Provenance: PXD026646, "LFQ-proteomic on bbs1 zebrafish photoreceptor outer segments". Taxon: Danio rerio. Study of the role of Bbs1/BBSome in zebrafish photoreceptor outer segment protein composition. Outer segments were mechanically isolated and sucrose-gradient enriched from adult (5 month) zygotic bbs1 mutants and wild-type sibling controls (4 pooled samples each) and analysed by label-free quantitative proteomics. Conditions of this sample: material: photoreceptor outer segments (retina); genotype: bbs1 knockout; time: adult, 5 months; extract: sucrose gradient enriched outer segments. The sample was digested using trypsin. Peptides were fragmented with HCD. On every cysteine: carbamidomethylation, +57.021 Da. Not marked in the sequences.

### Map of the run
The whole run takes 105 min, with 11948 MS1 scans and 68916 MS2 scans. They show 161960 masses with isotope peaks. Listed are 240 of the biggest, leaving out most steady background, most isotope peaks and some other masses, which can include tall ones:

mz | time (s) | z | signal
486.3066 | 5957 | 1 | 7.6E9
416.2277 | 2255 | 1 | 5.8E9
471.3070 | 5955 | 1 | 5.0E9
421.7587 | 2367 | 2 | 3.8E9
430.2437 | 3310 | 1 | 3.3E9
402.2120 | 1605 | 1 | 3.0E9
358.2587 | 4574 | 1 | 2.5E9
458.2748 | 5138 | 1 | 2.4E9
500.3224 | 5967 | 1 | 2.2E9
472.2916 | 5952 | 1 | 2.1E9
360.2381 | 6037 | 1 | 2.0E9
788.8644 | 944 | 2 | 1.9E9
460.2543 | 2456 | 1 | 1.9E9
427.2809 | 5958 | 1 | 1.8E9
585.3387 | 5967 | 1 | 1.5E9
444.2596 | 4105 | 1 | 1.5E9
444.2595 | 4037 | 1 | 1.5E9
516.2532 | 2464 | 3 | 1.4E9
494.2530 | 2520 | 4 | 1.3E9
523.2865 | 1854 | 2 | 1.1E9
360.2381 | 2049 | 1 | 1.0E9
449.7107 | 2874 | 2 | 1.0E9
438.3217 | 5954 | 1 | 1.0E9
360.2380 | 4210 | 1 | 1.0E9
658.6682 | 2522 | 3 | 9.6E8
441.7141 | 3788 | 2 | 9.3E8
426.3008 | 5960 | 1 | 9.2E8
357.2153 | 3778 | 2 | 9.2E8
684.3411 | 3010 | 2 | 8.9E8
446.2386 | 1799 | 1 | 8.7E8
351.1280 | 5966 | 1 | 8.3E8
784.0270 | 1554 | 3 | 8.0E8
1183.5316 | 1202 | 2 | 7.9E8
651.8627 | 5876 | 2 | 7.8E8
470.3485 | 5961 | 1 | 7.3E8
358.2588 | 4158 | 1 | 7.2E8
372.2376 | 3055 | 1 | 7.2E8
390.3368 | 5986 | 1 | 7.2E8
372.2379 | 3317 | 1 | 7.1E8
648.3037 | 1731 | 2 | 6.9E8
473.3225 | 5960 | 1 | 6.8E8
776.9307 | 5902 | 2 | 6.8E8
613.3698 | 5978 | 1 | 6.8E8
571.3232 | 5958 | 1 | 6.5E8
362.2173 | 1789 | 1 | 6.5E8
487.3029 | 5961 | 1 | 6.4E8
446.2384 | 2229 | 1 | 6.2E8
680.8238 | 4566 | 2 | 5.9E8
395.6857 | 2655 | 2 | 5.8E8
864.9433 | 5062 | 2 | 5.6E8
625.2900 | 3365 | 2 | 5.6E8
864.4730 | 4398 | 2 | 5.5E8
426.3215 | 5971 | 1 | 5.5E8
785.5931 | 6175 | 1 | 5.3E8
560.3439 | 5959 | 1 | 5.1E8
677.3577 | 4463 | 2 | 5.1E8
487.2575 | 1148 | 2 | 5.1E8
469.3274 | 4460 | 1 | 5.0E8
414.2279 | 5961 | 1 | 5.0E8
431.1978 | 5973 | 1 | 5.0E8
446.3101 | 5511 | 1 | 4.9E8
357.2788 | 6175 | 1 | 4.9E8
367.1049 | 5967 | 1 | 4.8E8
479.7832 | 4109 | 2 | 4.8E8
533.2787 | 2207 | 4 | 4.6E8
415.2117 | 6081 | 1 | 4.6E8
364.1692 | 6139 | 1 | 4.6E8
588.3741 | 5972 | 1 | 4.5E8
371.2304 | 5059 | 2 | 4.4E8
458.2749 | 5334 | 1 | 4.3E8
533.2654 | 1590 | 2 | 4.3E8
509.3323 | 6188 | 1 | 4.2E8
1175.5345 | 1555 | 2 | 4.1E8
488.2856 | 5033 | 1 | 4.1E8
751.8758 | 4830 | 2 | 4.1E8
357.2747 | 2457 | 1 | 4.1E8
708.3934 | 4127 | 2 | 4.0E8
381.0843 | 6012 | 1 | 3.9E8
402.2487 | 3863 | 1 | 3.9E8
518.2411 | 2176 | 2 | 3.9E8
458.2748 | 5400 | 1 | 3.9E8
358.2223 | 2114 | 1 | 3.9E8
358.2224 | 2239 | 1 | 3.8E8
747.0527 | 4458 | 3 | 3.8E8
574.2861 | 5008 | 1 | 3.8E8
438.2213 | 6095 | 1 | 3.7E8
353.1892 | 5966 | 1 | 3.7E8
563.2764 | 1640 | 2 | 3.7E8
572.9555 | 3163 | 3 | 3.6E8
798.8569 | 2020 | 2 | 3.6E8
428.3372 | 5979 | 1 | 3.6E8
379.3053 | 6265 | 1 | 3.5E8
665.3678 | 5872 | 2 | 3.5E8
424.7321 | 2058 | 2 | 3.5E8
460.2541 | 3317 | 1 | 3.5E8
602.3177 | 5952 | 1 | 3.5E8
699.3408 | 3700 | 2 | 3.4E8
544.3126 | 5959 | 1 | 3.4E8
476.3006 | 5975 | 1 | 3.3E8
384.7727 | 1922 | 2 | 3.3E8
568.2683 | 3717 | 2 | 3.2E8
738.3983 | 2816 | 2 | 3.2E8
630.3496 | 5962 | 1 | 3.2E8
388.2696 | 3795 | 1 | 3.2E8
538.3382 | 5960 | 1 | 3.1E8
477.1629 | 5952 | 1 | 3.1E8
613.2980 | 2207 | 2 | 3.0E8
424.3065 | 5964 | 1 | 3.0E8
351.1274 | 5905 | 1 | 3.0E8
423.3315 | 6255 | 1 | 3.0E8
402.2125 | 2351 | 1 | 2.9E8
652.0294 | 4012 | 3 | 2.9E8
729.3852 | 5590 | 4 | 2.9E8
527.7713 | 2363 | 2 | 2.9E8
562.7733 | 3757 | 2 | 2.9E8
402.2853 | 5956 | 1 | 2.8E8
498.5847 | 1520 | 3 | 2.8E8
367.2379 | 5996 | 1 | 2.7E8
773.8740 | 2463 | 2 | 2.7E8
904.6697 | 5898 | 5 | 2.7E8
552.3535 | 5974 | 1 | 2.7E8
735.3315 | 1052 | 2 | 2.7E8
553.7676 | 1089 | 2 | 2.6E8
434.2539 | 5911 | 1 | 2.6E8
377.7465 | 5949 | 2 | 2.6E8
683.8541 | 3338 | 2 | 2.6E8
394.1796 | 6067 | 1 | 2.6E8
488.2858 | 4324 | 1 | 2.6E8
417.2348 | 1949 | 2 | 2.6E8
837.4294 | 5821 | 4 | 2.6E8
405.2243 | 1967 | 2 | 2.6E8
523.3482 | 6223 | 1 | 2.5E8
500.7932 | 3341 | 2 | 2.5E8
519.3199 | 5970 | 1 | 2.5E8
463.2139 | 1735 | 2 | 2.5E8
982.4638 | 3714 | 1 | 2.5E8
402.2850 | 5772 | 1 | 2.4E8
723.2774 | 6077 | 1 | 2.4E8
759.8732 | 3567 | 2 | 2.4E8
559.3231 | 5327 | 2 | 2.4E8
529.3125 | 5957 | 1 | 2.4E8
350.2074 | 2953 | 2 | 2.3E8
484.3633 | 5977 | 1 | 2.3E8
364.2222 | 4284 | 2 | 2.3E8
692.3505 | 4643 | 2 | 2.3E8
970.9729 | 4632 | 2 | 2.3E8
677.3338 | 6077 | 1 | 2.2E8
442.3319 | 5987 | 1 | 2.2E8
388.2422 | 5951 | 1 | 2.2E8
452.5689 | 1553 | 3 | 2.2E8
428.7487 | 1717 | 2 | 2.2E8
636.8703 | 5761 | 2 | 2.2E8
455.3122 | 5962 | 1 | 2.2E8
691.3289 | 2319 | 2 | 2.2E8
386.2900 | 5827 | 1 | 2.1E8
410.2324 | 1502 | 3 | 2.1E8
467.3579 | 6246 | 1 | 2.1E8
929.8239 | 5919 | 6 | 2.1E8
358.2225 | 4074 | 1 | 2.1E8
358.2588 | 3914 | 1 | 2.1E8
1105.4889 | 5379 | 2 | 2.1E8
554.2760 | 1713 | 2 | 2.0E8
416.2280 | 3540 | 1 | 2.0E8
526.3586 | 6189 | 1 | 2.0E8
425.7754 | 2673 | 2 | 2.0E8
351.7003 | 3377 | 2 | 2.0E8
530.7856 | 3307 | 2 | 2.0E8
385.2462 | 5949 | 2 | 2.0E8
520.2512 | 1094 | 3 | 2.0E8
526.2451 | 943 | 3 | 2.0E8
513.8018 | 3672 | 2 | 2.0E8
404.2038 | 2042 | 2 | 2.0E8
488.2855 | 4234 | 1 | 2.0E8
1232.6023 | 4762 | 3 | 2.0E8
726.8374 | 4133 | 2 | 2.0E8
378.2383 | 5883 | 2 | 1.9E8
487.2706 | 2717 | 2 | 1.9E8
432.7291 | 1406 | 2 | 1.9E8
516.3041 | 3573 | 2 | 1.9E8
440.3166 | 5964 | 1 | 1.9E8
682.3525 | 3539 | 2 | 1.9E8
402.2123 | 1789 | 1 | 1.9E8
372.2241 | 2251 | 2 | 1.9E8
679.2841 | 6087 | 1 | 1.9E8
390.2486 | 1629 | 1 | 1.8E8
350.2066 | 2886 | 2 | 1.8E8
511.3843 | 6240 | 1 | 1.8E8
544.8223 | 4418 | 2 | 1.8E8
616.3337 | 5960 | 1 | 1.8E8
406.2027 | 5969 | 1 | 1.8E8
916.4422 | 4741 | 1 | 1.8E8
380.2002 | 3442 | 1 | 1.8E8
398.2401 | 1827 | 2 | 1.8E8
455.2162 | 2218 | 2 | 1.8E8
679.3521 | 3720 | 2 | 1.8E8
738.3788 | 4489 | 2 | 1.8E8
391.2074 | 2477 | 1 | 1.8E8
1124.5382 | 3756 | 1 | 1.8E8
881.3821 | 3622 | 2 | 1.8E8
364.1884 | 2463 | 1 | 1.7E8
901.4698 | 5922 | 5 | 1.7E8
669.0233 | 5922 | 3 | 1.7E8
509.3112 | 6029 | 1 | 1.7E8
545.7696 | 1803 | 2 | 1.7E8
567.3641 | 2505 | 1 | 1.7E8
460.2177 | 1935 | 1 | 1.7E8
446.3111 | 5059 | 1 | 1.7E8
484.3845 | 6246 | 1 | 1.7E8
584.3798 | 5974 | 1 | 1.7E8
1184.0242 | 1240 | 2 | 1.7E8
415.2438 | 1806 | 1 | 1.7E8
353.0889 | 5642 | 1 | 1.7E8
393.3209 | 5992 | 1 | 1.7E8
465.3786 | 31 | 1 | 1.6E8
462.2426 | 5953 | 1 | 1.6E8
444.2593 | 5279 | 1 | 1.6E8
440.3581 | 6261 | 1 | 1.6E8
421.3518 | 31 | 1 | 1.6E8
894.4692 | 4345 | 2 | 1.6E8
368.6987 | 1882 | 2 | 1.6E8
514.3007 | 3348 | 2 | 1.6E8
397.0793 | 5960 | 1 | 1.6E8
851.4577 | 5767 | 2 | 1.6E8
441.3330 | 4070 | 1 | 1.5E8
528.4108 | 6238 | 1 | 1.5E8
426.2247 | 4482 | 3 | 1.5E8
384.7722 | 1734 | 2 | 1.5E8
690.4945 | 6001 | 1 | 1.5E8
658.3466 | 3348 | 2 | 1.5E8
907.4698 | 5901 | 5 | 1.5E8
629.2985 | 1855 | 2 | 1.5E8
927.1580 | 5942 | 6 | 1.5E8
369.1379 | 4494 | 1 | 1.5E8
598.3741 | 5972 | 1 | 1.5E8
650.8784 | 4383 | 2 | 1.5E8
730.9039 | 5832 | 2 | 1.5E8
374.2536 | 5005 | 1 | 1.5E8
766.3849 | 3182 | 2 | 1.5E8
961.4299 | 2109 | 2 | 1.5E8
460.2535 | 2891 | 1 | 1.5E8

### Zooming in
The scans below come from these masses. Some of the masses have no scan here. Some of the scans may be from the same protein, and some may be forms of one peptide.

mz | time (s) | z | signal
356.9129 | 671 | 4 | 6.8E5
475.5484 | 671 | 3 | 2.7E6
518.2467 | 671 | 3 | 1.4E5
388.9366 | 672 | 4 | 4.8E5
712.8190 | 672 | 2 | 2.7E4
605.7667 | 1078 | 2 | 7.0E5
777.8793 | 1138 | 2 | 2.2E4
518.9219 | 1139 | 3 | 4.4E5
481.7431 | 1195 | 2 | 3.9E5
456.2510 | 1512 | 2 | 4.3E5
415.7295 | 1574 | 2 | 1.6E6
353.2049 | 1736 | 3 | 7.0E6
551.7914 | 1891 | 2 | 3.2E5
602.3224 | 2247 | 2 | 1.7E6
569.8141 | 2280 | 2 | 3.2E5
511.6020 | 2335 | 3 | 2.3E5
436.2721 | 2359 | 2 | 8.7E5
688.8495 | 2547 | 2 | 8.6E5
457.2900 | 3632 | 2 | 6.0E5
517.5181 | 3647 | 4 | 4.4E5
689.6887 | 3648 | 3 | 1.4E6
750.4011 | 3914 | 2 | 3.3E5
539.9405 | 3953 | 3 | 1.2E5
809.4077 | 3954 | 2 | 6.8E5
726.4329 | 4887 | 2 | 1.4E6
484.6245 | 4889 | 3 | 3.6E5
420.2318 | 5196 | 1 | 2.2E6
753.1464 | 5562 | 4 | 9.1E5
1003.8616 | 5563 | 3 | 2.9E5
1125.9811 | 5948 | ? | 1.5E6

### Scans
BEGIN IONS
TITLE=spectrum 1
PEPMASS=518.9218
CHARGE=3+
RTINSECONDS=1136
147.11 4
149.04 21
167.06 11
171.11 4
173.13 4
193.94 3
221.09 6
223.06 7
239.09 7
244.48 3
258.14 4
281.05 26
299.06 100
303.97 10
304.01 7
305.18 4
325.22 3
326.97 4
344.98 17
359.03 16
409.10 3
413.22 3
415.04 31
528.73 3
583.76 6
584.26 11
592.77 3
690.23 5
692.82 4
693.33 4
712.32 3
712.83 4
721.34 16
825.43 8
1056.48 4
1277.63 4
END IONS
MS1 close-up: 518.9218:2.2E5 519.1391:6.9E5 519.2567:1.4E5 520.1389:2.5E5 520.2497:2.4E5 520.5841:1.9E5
Call: LGSIQDQHQQDASK, firm, 99%
Source protein: Sarcolemmal membrane-associated protein (slmapa, A0A8M2BFI3)
What each peak is: 147.11 is y1; 171.11 is b2; 258.14 is b3; 305.18 is y3; 528.73 is y9++; 583.76 is y10-H2O++; 584.26 is y10-NH3++; 592.77 is y10++; 692.82 is y12++; 693.33 is y12++ isotope; 712.83 is y13-NH3++; 721.34 is y13++; 1056.48 is y9

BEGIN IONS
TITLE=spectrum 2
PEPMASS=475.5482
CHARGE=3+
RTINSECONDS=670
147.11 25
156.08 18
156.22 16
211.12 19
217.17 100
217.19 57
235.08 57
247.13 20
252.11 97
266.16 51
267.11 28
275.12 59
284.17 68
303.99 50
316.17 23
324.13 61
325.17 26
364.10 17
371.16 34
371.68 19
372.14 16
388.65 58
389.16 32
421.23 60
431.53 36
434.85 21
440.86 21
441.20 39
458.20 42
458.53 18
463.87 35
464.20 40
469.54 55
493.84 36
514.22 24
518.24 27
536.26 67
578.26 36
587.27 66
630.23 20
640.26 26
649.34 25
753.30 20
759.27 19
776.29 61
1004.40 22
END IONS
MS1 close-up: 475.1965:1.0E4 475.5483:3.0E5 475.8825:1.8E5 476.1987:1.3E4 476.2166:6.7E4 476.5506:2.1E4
Call: NHHEEEIDHHK, firm, 99%
Source protein: ATPase inhibitor A, mitochondrial (atp5if1a, A3KNL5)
What each peak is: 147.11 is y1; 211.12 is y3++; 235.08 is b2-NH3; 247.13 is HH-CO internal; 252.11 is b2; 266.16 is y2-H2O; 267.11 is HE internal; 275.12 is HH internal; 284.17 is y2; 316.17 is y5-H2O++; 324.13 is b5++; 325.17 is y5++; 371.16 is b3-H2O; 372.14 is b3-NH3; 388.65 is b6++; 389.16 is b3; 421.23 is y3; 469.54 is precursor-H2O+++; 518.24 is y4-H2O; 536.26 is y4; 578.26 is y9-H2O++; 587.27 is y9++; 630.23 is b5-NH3; 649.34 is y5; 759.27 is b6-NH3; 776.29 is b6; 1004.40 is b8

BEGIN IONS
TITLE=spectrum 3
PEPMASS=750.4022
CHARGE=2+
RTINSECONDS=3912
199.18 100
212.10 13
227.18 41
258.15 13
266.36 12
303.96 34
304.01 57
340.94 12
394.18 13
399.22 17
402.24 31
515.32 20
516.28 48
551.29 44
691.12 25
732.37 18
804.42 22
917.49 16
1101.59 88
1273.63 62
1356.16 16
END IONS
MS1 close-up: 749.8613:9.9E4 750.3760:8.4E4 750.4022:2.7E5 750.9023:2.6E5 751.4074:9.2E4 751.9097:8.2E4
Call: LIGDPSLSSDLPSAK, good, 90%
Source protein: Ankyrin-2b isoform X1 (ank2b, A0A8M9QGU1)
What each peak is: 199.18 is a2; 227.18 is b2; 399.22 is b4; 402.24 is y4; 515.32 is y5; 551.29 is y11++; 804.42 is y8; 917.49 is y9; 1101.59 is y11; 1273.63 is y13

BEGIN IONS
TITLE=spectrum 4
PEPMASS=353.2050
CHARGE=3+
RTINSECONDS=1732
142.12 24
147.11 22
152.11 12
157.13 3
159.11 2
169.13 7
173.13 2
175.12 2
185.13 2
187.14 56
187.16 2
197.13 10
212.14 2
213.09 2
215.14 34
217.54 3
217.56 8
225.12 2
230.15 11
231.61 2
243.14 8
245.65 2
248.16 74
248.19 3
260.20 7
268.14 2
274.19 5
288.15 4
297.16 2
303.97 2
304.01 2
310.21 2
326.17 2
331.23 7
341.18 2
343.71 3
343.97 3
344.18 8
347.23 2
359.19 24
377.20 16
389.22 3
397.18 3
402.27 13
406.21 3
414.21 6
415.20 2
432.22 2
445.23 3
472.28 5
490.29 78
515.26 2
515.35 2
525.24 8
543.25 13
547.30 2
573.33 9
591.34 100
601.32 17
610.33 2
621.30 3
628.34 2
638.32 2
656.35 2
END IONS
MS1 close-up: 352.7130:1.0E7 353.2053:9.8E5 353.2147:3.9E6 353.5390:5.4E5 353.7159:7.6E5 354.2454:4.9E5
Call: EREQLAALK, good, 90%
Source protein: ATPase inhibitor A, mitochondrial (atp5if1a, A3KNL5)
What each peak is: 147.11 is y1; 260.20 is y2; 268.14 is b2-H2O; 331.23 is y3; 397.18 is b3-H2O; 402.27 is y4; 415.20 is b3; 515.26 is a4; 515.35 is y5; 525.24 is b4-H2O; 543.25 is b4; 628.34 is a5; 638.32 is b5-H2O; 656.35 is b5

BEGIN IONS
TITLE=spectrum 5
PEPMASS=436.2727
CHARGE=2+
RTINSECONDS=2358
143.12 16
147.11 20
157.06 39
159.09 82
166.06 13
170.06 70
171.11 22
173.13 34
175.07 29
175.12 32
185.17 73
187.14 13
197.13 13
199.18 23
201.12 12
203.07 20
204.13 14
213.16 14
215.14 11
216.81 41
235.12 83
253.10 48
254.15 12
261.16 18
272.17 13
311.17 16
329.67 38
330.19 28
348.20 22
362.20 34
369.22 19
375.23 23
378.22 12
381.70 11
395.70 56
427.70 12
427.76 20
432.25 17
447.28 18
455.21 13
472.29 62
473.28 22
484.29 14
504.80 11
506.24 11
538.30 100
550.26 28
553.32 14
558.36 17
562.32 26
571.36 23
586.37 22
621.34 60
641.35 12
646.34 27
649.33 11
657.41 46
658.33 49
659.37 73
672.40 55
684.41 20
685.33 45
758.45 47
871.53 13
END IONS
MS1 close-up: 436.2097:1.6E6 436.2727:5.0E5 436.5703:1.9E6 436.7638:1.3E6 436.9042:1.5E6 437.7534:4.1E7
Call: LTALQAVR, good, 85%
Source protein: Sarcolemmal membrane-associated protein (slmapa, A0A8M2BFI3)
What each peak is: 175.12 is y1; 187.14 is a2; 197.13 is b2-H2O; 215.14 is b2; 427.76 is precursor-NH3++; 473.28 is y4; 586.37 is y5; 657.41 is y6
Probably co-isolated: SDPHIVPSITNK [z=3] - 147.11 is y1; 203.07 is b2; 261.16 is y2; 362.20 is y3; 550.26 is b5; 562.32 is y5; 649.33 is b6; 758.45 is y7; 871.53 is y8

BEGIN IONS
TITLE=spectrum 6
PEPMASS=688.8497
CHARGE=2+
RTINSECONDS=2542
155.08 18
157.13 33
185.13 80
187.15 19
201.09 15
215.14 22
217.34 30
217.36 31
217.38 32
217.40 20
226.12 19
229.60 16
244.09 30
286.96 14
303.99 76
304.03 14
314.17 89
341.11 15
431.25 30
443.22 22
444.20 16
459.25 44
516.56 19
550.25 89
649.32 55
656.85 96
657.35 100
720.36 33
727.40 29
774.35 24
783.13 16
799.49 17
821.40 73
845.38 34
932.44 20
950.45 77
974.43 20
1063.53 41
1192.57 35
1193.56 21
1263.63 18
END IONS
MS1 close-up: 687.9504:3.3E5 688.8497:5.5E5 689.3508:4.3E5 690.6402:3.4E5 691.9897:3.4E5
Call: LAELETAVGSGSDK, firm, 99%
Source protein: Dynactin subunit 2 (dctn2, Q7T3H1)
What each peak is: 157.13 is a2; 185.13 is b2; 201.09 is AE internal; 314.17 is b3; 443.22 is AELE internal; 550.25 is y6; 649.32 is y7; 657.35 is b6; 720.36 is y8; 821.40 is y9; 950.45 is y10; 1063.53 is y11; 1192.57 is y12

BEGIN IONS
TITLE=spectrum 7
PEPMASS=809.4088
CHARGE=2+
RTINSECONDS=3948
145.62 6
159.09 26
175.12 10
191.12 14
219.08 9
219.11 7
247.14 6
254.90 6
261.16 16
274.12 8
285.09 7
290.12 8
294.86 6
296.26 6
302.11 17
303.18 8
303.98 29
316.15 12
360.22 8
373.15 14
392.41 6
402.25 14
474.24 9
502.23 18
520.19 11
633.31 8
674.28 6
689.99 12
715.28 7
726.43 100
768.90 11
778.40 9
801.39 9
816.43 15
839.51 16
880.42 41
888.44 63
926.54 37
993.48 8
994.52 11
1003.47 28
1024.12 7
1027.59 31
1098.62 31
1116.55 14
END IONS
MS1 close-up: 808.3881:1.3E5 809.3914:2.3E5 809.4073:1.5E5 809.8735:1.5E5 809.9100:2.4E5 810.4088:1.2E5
Call: WDAM[+15.9949]ATSLPQVVQR, firm, 99%
Source protein: a variant or close relative of Dynactin subunit 2 (dctn2, Q7T3H1)
What each peak is: 159.09 is W immonium; 175.12 is y1; 219.08 is AM[+15.9949] internal; 274.12 is a2; 290.12 is AM[+15.9949]A internal; 302.11 is b2; 303.18 is y2; 373.15 is b3; 402.25 is y3; 520.19 is b4; 726.43 is y6; 839.51 is y7; 926.54 is y8; 1027.59 is y9; 1098.62 is y10

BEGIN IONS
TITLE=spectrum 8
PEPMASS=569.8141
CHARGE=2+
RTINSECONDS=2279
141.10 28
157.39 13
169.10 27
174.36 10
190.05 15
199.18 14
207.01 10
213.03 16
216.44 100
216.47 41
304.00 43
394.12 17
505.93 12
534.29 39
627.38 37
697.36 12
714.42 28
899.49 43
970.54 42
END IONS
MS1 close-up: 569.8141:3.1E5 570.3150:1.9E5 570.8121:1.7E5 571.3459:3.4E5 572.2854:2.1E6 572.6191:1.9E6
Call: APAGQSPELLR, firm, 99%
Source protein: Protein adenylyltransferase SelO-1, mitochondrial (selenoo1, Q1LVN8)
What each peak is: 141.10 is a2; 169.10 is b2; 534.29 is y10++; 627.38 is y5; 714.42 is y6; 899.49 is y8; 970.54 is y9

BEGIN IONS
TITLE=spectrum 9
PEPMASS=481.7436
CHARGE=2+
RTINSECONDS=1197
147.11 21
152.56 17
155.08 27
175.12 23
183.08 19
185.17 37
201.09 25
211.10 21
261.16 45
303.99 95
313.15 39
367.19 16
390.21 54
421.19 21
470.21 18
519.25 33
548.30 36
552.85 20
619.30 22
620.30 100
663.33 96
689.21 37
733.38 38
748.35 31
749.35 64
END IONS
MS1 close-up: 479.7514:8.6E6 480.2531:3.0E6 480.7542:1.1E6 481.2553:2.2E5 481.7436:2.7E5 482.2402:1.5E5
Call: EAVDSSINK, good, 90%
Source protein: Sarcolemmal membrane-associated protein (slmapa, A0A8M2BFI3)
What each peak is: 147.11 is y1; 183.08 is b2-H2O; 201.09 is b2; 261.16 is y2; 548.30 is y5; 663.33 is y6
Probably co-isolated: ETITESAGR [z=2] - 175.12 is y1; 390.21 is y4; 519.25 is y5; 620.30 is y6; 733.38 is y7

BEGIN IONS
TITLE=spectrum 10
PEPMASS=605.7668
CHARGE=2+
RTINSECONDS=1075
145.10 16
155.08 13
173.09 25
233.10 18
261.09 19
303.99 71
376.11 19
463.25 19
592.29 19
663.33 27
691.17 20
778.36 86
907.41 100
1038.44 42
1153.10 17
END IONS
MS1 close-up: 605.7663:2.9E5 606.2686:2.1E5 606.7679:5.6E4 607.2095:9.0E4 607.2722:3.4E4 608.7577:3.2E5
Call: ATMEDAETQSK, firm, 99%
Source protein: Dynactin subunit 2 (dctn2, Q7T3H1)
What each peak is: 145.10 is a2; 155.08 is b2-H2O; 173.09 is b2; 233.10 is TM internal; 261.09 is ME internal; 463.25 is y4; 592.29 is y5; 663.33 is y6; 778.36 is y7; 907.41 is y8; 1038.44 is y9

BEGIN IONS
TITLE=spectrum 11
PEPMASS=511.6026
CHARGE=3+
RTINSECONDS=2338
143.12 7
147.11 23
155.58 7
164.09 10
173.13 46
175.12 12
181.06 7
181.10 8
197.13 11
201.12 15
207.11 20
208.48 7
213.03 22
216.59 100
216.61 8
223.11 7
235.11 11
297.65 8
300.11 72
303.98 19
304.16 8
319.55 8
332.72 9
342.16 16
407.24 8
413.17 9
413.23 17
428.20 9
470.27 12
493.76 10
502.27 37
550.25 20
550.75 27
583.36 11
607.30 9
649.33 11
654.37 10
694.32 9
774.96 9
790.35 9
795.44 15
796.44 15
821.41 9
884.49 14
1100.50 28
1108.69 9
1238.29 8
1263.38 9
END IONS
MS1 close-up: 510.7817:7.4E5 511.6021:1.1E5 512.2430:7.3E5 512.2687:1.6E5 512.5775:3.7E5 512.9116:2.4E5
Against scan 6, the neutral mass is about 156.10 Da heavier. The peaks in common include that scan's y6, y7 and y9. Shifted by that mass: scan 6's b3 to 470.27 (b4 here).
Call: RLAELETAVGSGSDK, good, 90%
Source protein: Dynactin subunit 2 (dctn2, Q7T3H1)
What each peak is: 147.11 is y1; 470.27 is b4; 550.25 is y6; 583.36 is b5; 649.33 is y7; 795.44 is b7-H2O; 796.44 is b7-H2O isotope; 821.41 is y9; 884.49 is b8

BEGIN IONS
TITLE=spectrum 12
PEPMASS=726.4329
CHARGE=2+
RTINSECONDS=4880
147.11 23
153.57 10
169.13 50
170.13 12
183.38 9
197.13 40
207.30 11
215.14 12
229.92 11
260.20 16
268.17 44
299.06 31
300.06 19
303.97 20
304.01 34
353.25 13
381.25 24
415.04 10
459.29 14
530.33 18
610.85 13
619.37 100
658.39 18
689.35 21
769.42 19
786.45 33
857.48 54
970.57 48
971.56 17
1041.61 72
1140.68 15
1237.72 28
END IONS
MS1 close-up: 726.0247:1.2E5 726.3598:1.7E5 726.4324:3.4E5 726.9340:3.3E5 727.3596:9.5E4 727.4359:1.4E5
Call: LTPVALAQQAAQLK, firm, 99%
Source protein: Dynactin subunit 2 (dctn2, Q7T3H1)
What each peak is: 147.11 is y1; 197.13 is b2-H2O; 215.14 is b2; 260.20 is y2; 268.17 is PVA internal; 381.25 is PVAL internal; 459.29 is y4; 530.33 is y5; 619.37 is y12++; 658.39 is y6; 769.42 is y7-NH3; 786.45 is y7; 857.48 is y8; 970.57 is y9; 1041.61 is y10; 1140.68 is y11; 1237.72 is y12

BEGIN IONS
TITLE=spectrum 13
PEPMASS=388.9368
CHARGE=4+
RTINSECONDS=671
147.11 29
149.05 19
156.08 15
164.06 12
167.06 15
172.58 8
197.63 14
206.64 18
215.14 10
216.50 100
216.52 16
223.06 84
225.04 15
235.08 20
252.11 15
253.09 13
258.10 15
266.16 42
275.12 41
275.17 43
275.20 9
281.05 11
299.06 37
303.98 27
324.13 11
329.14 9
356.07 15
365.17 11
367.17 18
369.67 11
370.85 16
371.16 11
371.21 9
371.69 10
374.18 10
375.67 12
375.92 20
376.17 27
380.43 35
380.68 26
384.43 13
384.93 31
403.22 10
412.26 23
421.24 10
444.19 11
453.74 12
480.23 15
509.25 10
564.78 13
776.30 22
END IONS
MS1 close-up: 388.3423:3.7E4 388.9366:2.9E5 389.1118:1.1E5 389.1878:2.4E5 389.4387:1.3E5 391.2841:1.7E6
Against scan 2, this peptide measures about 128.10 Da heavier. The peaks in common include that scan's b2, b5++, b6 and y1. Shifted by that mass, divided by the ion's charge: that scan's y2 to 412.26 (y3 here), y3++ to 275.17 (y4++ here).
Call: NHHEEEIDHHKK, firm, 99%
Source protein: ATPase inhibitor A, mitochondrial (atp5if1a, A3KNL5)
What each peak is: 147.11 is y1; 206.64 is y3++; 235.08 is b2-NH3; 252.11 is b2; 275.17 is y4++; 275.20 is y2; 324.13 is b5++; 371.16 is b3-H2O; 384.43 is precursor-H2O++++; 403.22 is HHK internal; 412.26 is y3; 453.74 is y7++; 480.23 is y11+++; 509.25 is y8-H2O++; 776.30 is b6

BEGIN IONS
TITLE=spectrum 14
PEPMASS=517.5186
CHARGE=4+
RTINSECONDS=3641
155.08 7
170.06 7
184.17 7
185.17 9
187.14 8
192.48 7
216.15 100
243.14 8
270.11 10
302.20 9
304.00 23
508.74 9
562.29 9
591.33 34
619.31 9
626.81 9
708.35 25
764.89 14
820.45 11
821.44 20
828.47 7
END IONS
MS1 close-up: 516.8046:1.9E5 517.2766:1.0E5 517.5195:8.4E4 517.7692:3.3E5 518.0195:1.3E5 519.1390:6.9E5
Call: GPDGVILYELHSRPEQEK, good, 90%
Source protein: Dynactin subunit 2 (dctn2, Q7T3H1)
What each peak is: 155.08 is b2; 270.11 is b3; 562.29 is y9++; 626.81 is y10++; 708.35 is y11++; 764.89 is y12++; 821.44 is y13++

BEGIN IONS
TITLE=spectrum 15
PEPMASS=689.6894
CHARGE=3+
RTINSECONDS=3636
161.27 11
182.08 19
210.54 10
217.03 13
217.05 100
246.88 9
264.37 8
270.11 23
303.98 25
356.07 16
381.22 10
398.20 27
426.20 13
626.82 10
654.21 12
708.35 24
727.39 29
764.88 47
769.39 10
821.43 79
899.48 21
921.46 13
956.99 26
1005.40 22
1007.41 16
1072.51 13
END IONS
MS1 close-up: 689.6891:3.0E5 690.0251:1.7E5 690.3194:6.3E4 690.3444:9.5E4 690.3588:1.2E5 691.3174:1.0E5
Same neutral mass as scan 14, at another charge and at about the same time. The peaks in common include that scan's b3, y10++, y11++ and y13++.
Call: GPDGVILYELHSRPEQEK, good, 90%
Source protein: Dynactin subunit 2 (dctn2, Q7T3H1)
What each peak is: 270.11 is b3; 398.20 is a5; 426.20 is b5; 626.82 is y10++; 708.35 is y11++; 769.39 is y6-NH3; 821.43 is y13++; 899.48 is y15++; 956.99 is y16++

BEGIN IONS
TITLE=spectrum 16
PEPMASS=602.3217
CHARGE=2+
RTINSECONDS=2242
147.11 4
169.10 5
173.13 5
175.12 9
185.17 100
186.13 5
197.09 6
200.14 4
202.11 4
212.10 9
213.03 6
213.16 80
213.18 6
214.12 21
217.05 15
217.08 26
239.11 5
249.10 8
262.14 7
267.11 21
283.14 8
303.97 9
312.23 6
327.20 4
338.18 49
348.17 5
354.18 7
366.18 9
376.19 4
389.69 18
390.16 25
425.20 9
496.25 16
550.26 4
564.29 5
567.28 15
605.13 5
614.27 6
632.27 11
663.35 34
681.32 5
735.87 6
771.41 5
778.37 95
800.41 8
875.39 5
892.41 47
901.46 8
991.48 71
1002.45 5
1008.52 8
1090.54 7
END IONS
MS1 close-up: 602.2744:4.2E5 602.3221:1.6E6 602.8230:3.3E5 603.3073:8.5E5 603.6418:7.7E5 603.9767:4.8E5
Call: IVVNPNAAYDK, firm, 99%
Source protein: Dynactin subunit 2 (dctn2, Q7T3H1)
What each peak is: 147.11 is y1; 185.17 is a2; 186.13 is VN-CO internal; 212.10 is NP internal; 213.16 is b2; 214.12 is VN internal; 262.14 is y2; 283.14 is PNA internal; 312.23 is b3; 354.18 is PNAA internal; 389.69 is y7++; 425.20 is y3; 496.25 is y4; 567.28 is y5; 632.27 is PNAAYD internal; 681.32 is y6; 778.37 is y7; 875.39 is y8-NH3; 892.41 is y8; 991.48 is y9; 1090.54 is y10
Probably co-isolated: HEVISQGGVTHPIDYR [z=3] - 175.12 is y1; 267.11 is b2; 338.18 is y2; 366.18 is b3; 663.35 is y5; 800.41 is y6; 901.46 is y7

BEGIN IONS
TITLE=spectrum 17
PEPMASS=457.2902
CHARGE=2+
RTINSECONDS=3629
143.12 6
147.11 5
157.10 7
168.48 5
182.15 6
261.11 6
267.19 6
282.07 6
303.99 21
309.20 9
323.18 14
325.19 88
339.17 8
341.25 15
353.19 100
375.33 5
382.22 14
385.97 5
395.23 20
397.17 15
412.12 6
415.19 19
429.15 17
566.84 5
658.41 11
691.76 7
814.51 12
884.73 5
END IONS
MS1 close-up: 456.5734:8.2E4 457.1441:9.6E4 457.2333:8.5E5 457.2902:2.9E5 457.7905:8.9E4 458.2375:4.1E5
Call: VGVGEILVK, good, 90%
Source protein: Ankyrin-2b isoform X1 (ank2b, A0A8M9QGU1)
What each peak is: 147.11 is y1; 157.10 is b2; 658.41 is y6; 814.51 is y8

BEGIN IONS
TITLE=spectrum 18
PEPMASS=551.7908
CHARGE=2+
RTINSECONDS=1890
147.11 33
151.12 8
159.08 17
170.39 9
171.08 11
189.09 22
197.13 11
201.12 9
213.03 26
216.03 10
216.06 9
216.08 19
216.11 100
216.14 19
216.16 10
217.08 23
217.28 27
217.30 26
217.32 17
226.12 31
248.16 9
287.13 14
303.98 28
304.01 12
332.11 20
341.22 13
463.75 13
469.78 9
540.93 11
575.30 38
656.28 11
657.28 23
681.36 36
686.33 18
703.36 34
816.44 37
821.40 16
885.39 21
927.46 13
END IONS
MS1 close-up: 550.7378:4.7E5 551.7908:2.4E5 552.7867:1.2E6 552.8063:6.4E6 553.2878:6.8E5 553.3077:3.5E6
Call: ASQLQGELEK, firm, 99%
Source protein: Sarcolemmal membrane-associated protein (slmapa, A0A8M2BFI3)
What each peak is: 147.11 is y1; 159.08 is b2; 287.13 is b3; 463.75 is y8-H2O++; 575.30 is y5; 686.33 is y6-NH3; 703.36 is y6; 816.44 is y7

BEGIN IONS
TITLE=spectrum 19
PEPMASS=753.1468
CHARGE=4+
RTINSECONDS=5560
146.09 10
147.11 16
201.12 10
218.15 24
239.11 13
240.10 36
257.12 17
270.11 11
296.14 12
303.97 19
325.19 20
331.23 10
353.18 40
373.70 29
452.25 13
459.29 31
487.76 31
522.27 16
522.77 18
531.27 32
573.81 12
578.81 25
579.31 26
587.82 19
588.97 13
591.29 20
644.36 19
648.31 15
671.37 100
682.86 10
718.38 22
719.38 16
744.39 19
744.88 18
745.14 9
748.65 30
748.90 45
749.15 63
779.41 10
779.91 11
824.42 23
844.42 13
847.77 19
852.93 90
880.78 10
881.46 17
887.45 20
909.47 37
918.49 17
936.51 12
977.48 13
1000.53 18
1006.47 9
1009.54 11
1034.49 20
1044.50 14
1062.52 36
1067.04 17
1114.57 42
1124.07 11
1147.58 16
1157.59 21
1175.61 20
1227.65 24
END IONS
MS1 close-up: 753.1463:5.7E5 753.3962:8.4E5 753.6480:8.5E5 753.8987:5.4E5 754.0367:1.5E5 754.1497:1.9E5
Call: QQLVSAHLDSLLGPDAHINLTDPDGALAK, firm, 99%
Source protein: Dynactin subunit 2 (dctn2, Q7T3H1)
What each peak is: 147.11 is y1; 201.12 is y2-NH3; 218.15 is y2; 239.11 is b2-H2O; 240.10 is b2-NH3; 257.12 is b2; 270.11 is GPD internal; 296.14 is SAH internal; 331.23 is y3; 353.18 is b3-NH3; 373.70 is b7-H2O++; 452.25 is b4-NH3; 459.29 is y5; 487.76 is b9-H2O++; 531.27 is b10-H2O++; 587.82 is b11-H2O++; 644.36 is y19+++; 648.31 is PDAHIN internal; 671.37 is y7; 682.86 is y13++; 718.38 is y14++; 748.65 is precursor-H2O++++; 748.90 is precursor-NH3++++; 749.15 is precursor-NH3++++ isotope; 779.41 is b15-NH3++; 779.91 is b15-NH3++ isotope; 824.42 is y16++; 844.42 is y17-NH3++; 847.77 is y25+++; 852.93 is y17++; 880.78 is y26+++; 887.45 is y9; 909.47 is y18++; 918.49 is y27+++; 1000.53 is y10; 1009.54 is y20++; 1062.52 is b10-NH3; 1067.04 is y21++; 1114.57 is y11; 1175.61 is b11-NH3; 1227.65 is y12

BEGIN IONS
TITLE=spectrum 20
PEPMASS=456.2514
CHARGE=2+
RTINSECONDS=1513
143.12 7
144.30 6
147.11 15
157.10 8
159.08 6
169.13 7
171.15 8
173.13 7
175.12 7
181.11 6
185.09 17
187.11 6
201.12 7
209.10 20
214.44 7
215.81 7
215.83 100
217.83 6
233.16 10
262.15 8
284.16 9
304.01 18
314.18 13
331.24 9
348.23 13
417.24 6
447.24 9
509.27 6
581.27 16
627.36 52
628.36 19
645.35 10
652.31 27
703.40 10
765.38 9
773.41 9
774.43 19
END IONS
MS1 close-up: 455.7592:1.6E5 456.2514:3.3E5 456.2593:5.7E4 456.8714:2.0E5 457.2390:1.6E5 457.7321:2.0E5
Call: HADSGLALK, firm, 99%
Source protein: Leucine-rich repeat neuronal protein 4 isoform X1 (LOC564748, A0A2R8RVM5)
What each peak is: 147.11 is y1; 181.11 is a2; 209.10 is b2; 331.24 is y3; 447.24 is precursor-H2O++; 581.27 is b6; 652.31 is b7; 703.40 is y7; 765.38 is b8; 774.43 is y8

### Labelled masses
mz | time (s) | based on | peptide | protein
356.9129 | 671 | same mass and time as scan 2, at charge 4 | NHHEEEIDHHK | atp5if1a
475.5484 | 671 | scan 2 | NHHEEEIDHHK | atp5if1a
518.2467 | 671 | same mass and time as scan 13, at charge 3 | NHHEEEIDHHKK | atp5if1a
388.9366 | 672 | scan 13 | NHHEEEIDHHKK | atp5if1a
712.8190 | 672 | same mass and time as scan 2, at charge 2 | NHHEEEIDHHK | atp5if1a
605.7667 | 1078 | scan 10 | ATMEDAETQSK | dctn2
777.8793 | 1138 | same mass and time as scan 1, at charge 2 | LGSIQDQHQQDASK | slmapa
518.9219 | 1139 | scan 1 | LGSIQDQHQQDASK | slmapa
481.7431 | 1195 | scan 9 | EAVDSSINK | slmapa
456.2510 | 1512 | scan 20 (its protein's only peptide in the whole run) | HADSGLALK | Leucine-rich repeat neuronal protein 4 isoform X1 (A0A2R8RVM5) (rests on one peptide)
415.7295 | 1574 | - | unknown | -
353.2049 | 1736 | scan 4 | EREQLAALK | atp5if1a
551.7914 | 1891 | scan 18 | ASQLQGELEK | slmapa
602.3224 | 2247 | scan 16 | IVVNPNAAYDK | dctn2
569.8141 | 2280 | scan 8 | APAGQSPELLR | selenoo1
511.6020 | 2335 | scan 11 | RLAELETAVGSGSDK | dctn2
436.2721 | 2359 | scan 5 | LTALQAVR | slmapa
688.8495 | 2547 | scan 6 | LAELETAVGSGSDK | dctn2
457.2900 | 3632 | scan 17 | VGVGEILVK | ank2b
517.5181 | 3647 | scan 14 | GPDGVILYELHSRPEQEK | dctn2
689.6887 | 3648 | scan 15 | GPDGVILYELHSRPEQEK | dctn2
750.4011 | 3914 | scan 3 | LIGDPSLSSDLPSAK | ank2b
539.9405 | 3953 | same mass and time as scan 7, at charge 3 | WDAM[+15.9949]ATSLPQVVQR | a variant or close relative of dctn2
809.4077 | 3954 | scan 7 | WDAM[+15.9949]ATSLPQVVQR | a variant or close relative of dctn2
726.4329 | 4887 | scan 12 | LTPVALAQQAAQLK | dctn2
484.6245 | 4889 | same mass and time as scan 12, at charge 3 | LTPVALAQQAAQLK | dctn2
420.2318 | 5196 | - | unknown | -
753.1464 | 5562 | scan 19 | QQLVSAHLDSLLGPDAHINLTDPDGALAK | dctn2
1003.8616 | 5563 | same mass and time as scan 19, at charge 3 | QQLVSAHLDSLLGPDAHINLTDPDGALAK | dctn2
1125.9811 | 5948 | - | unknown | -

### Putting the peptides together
- Scans 1, 5, 9 and 18: 4 peptides of Sarcolemmal membrane-associated protein (slmapa, A0A8M2BFI3). These scans cover residues 374-381, 385-393, 633-642 and 703-716 of its 809 residues.
- Scans 2, 4 and 13: 3 peptides of ATPase inhibitor A, mitochondrial (atp5if1a, A3KNL5). These scans cover residues 62-82 of its 105 residues.
- Scans 3 and 17: 2 peptides of Ankyrin-2b isoform X1 (ank2b, A0A8M9QGU1). These scans cover residues 724-732 and 3506-3520 of its 3631 residues.
- Scans 6, 7, 10, 11, 12, 14, 15, 16 and 19: 8 peptides of Dynactin subunit 2 (dctn2, Q7T3H1) or of its close relatives.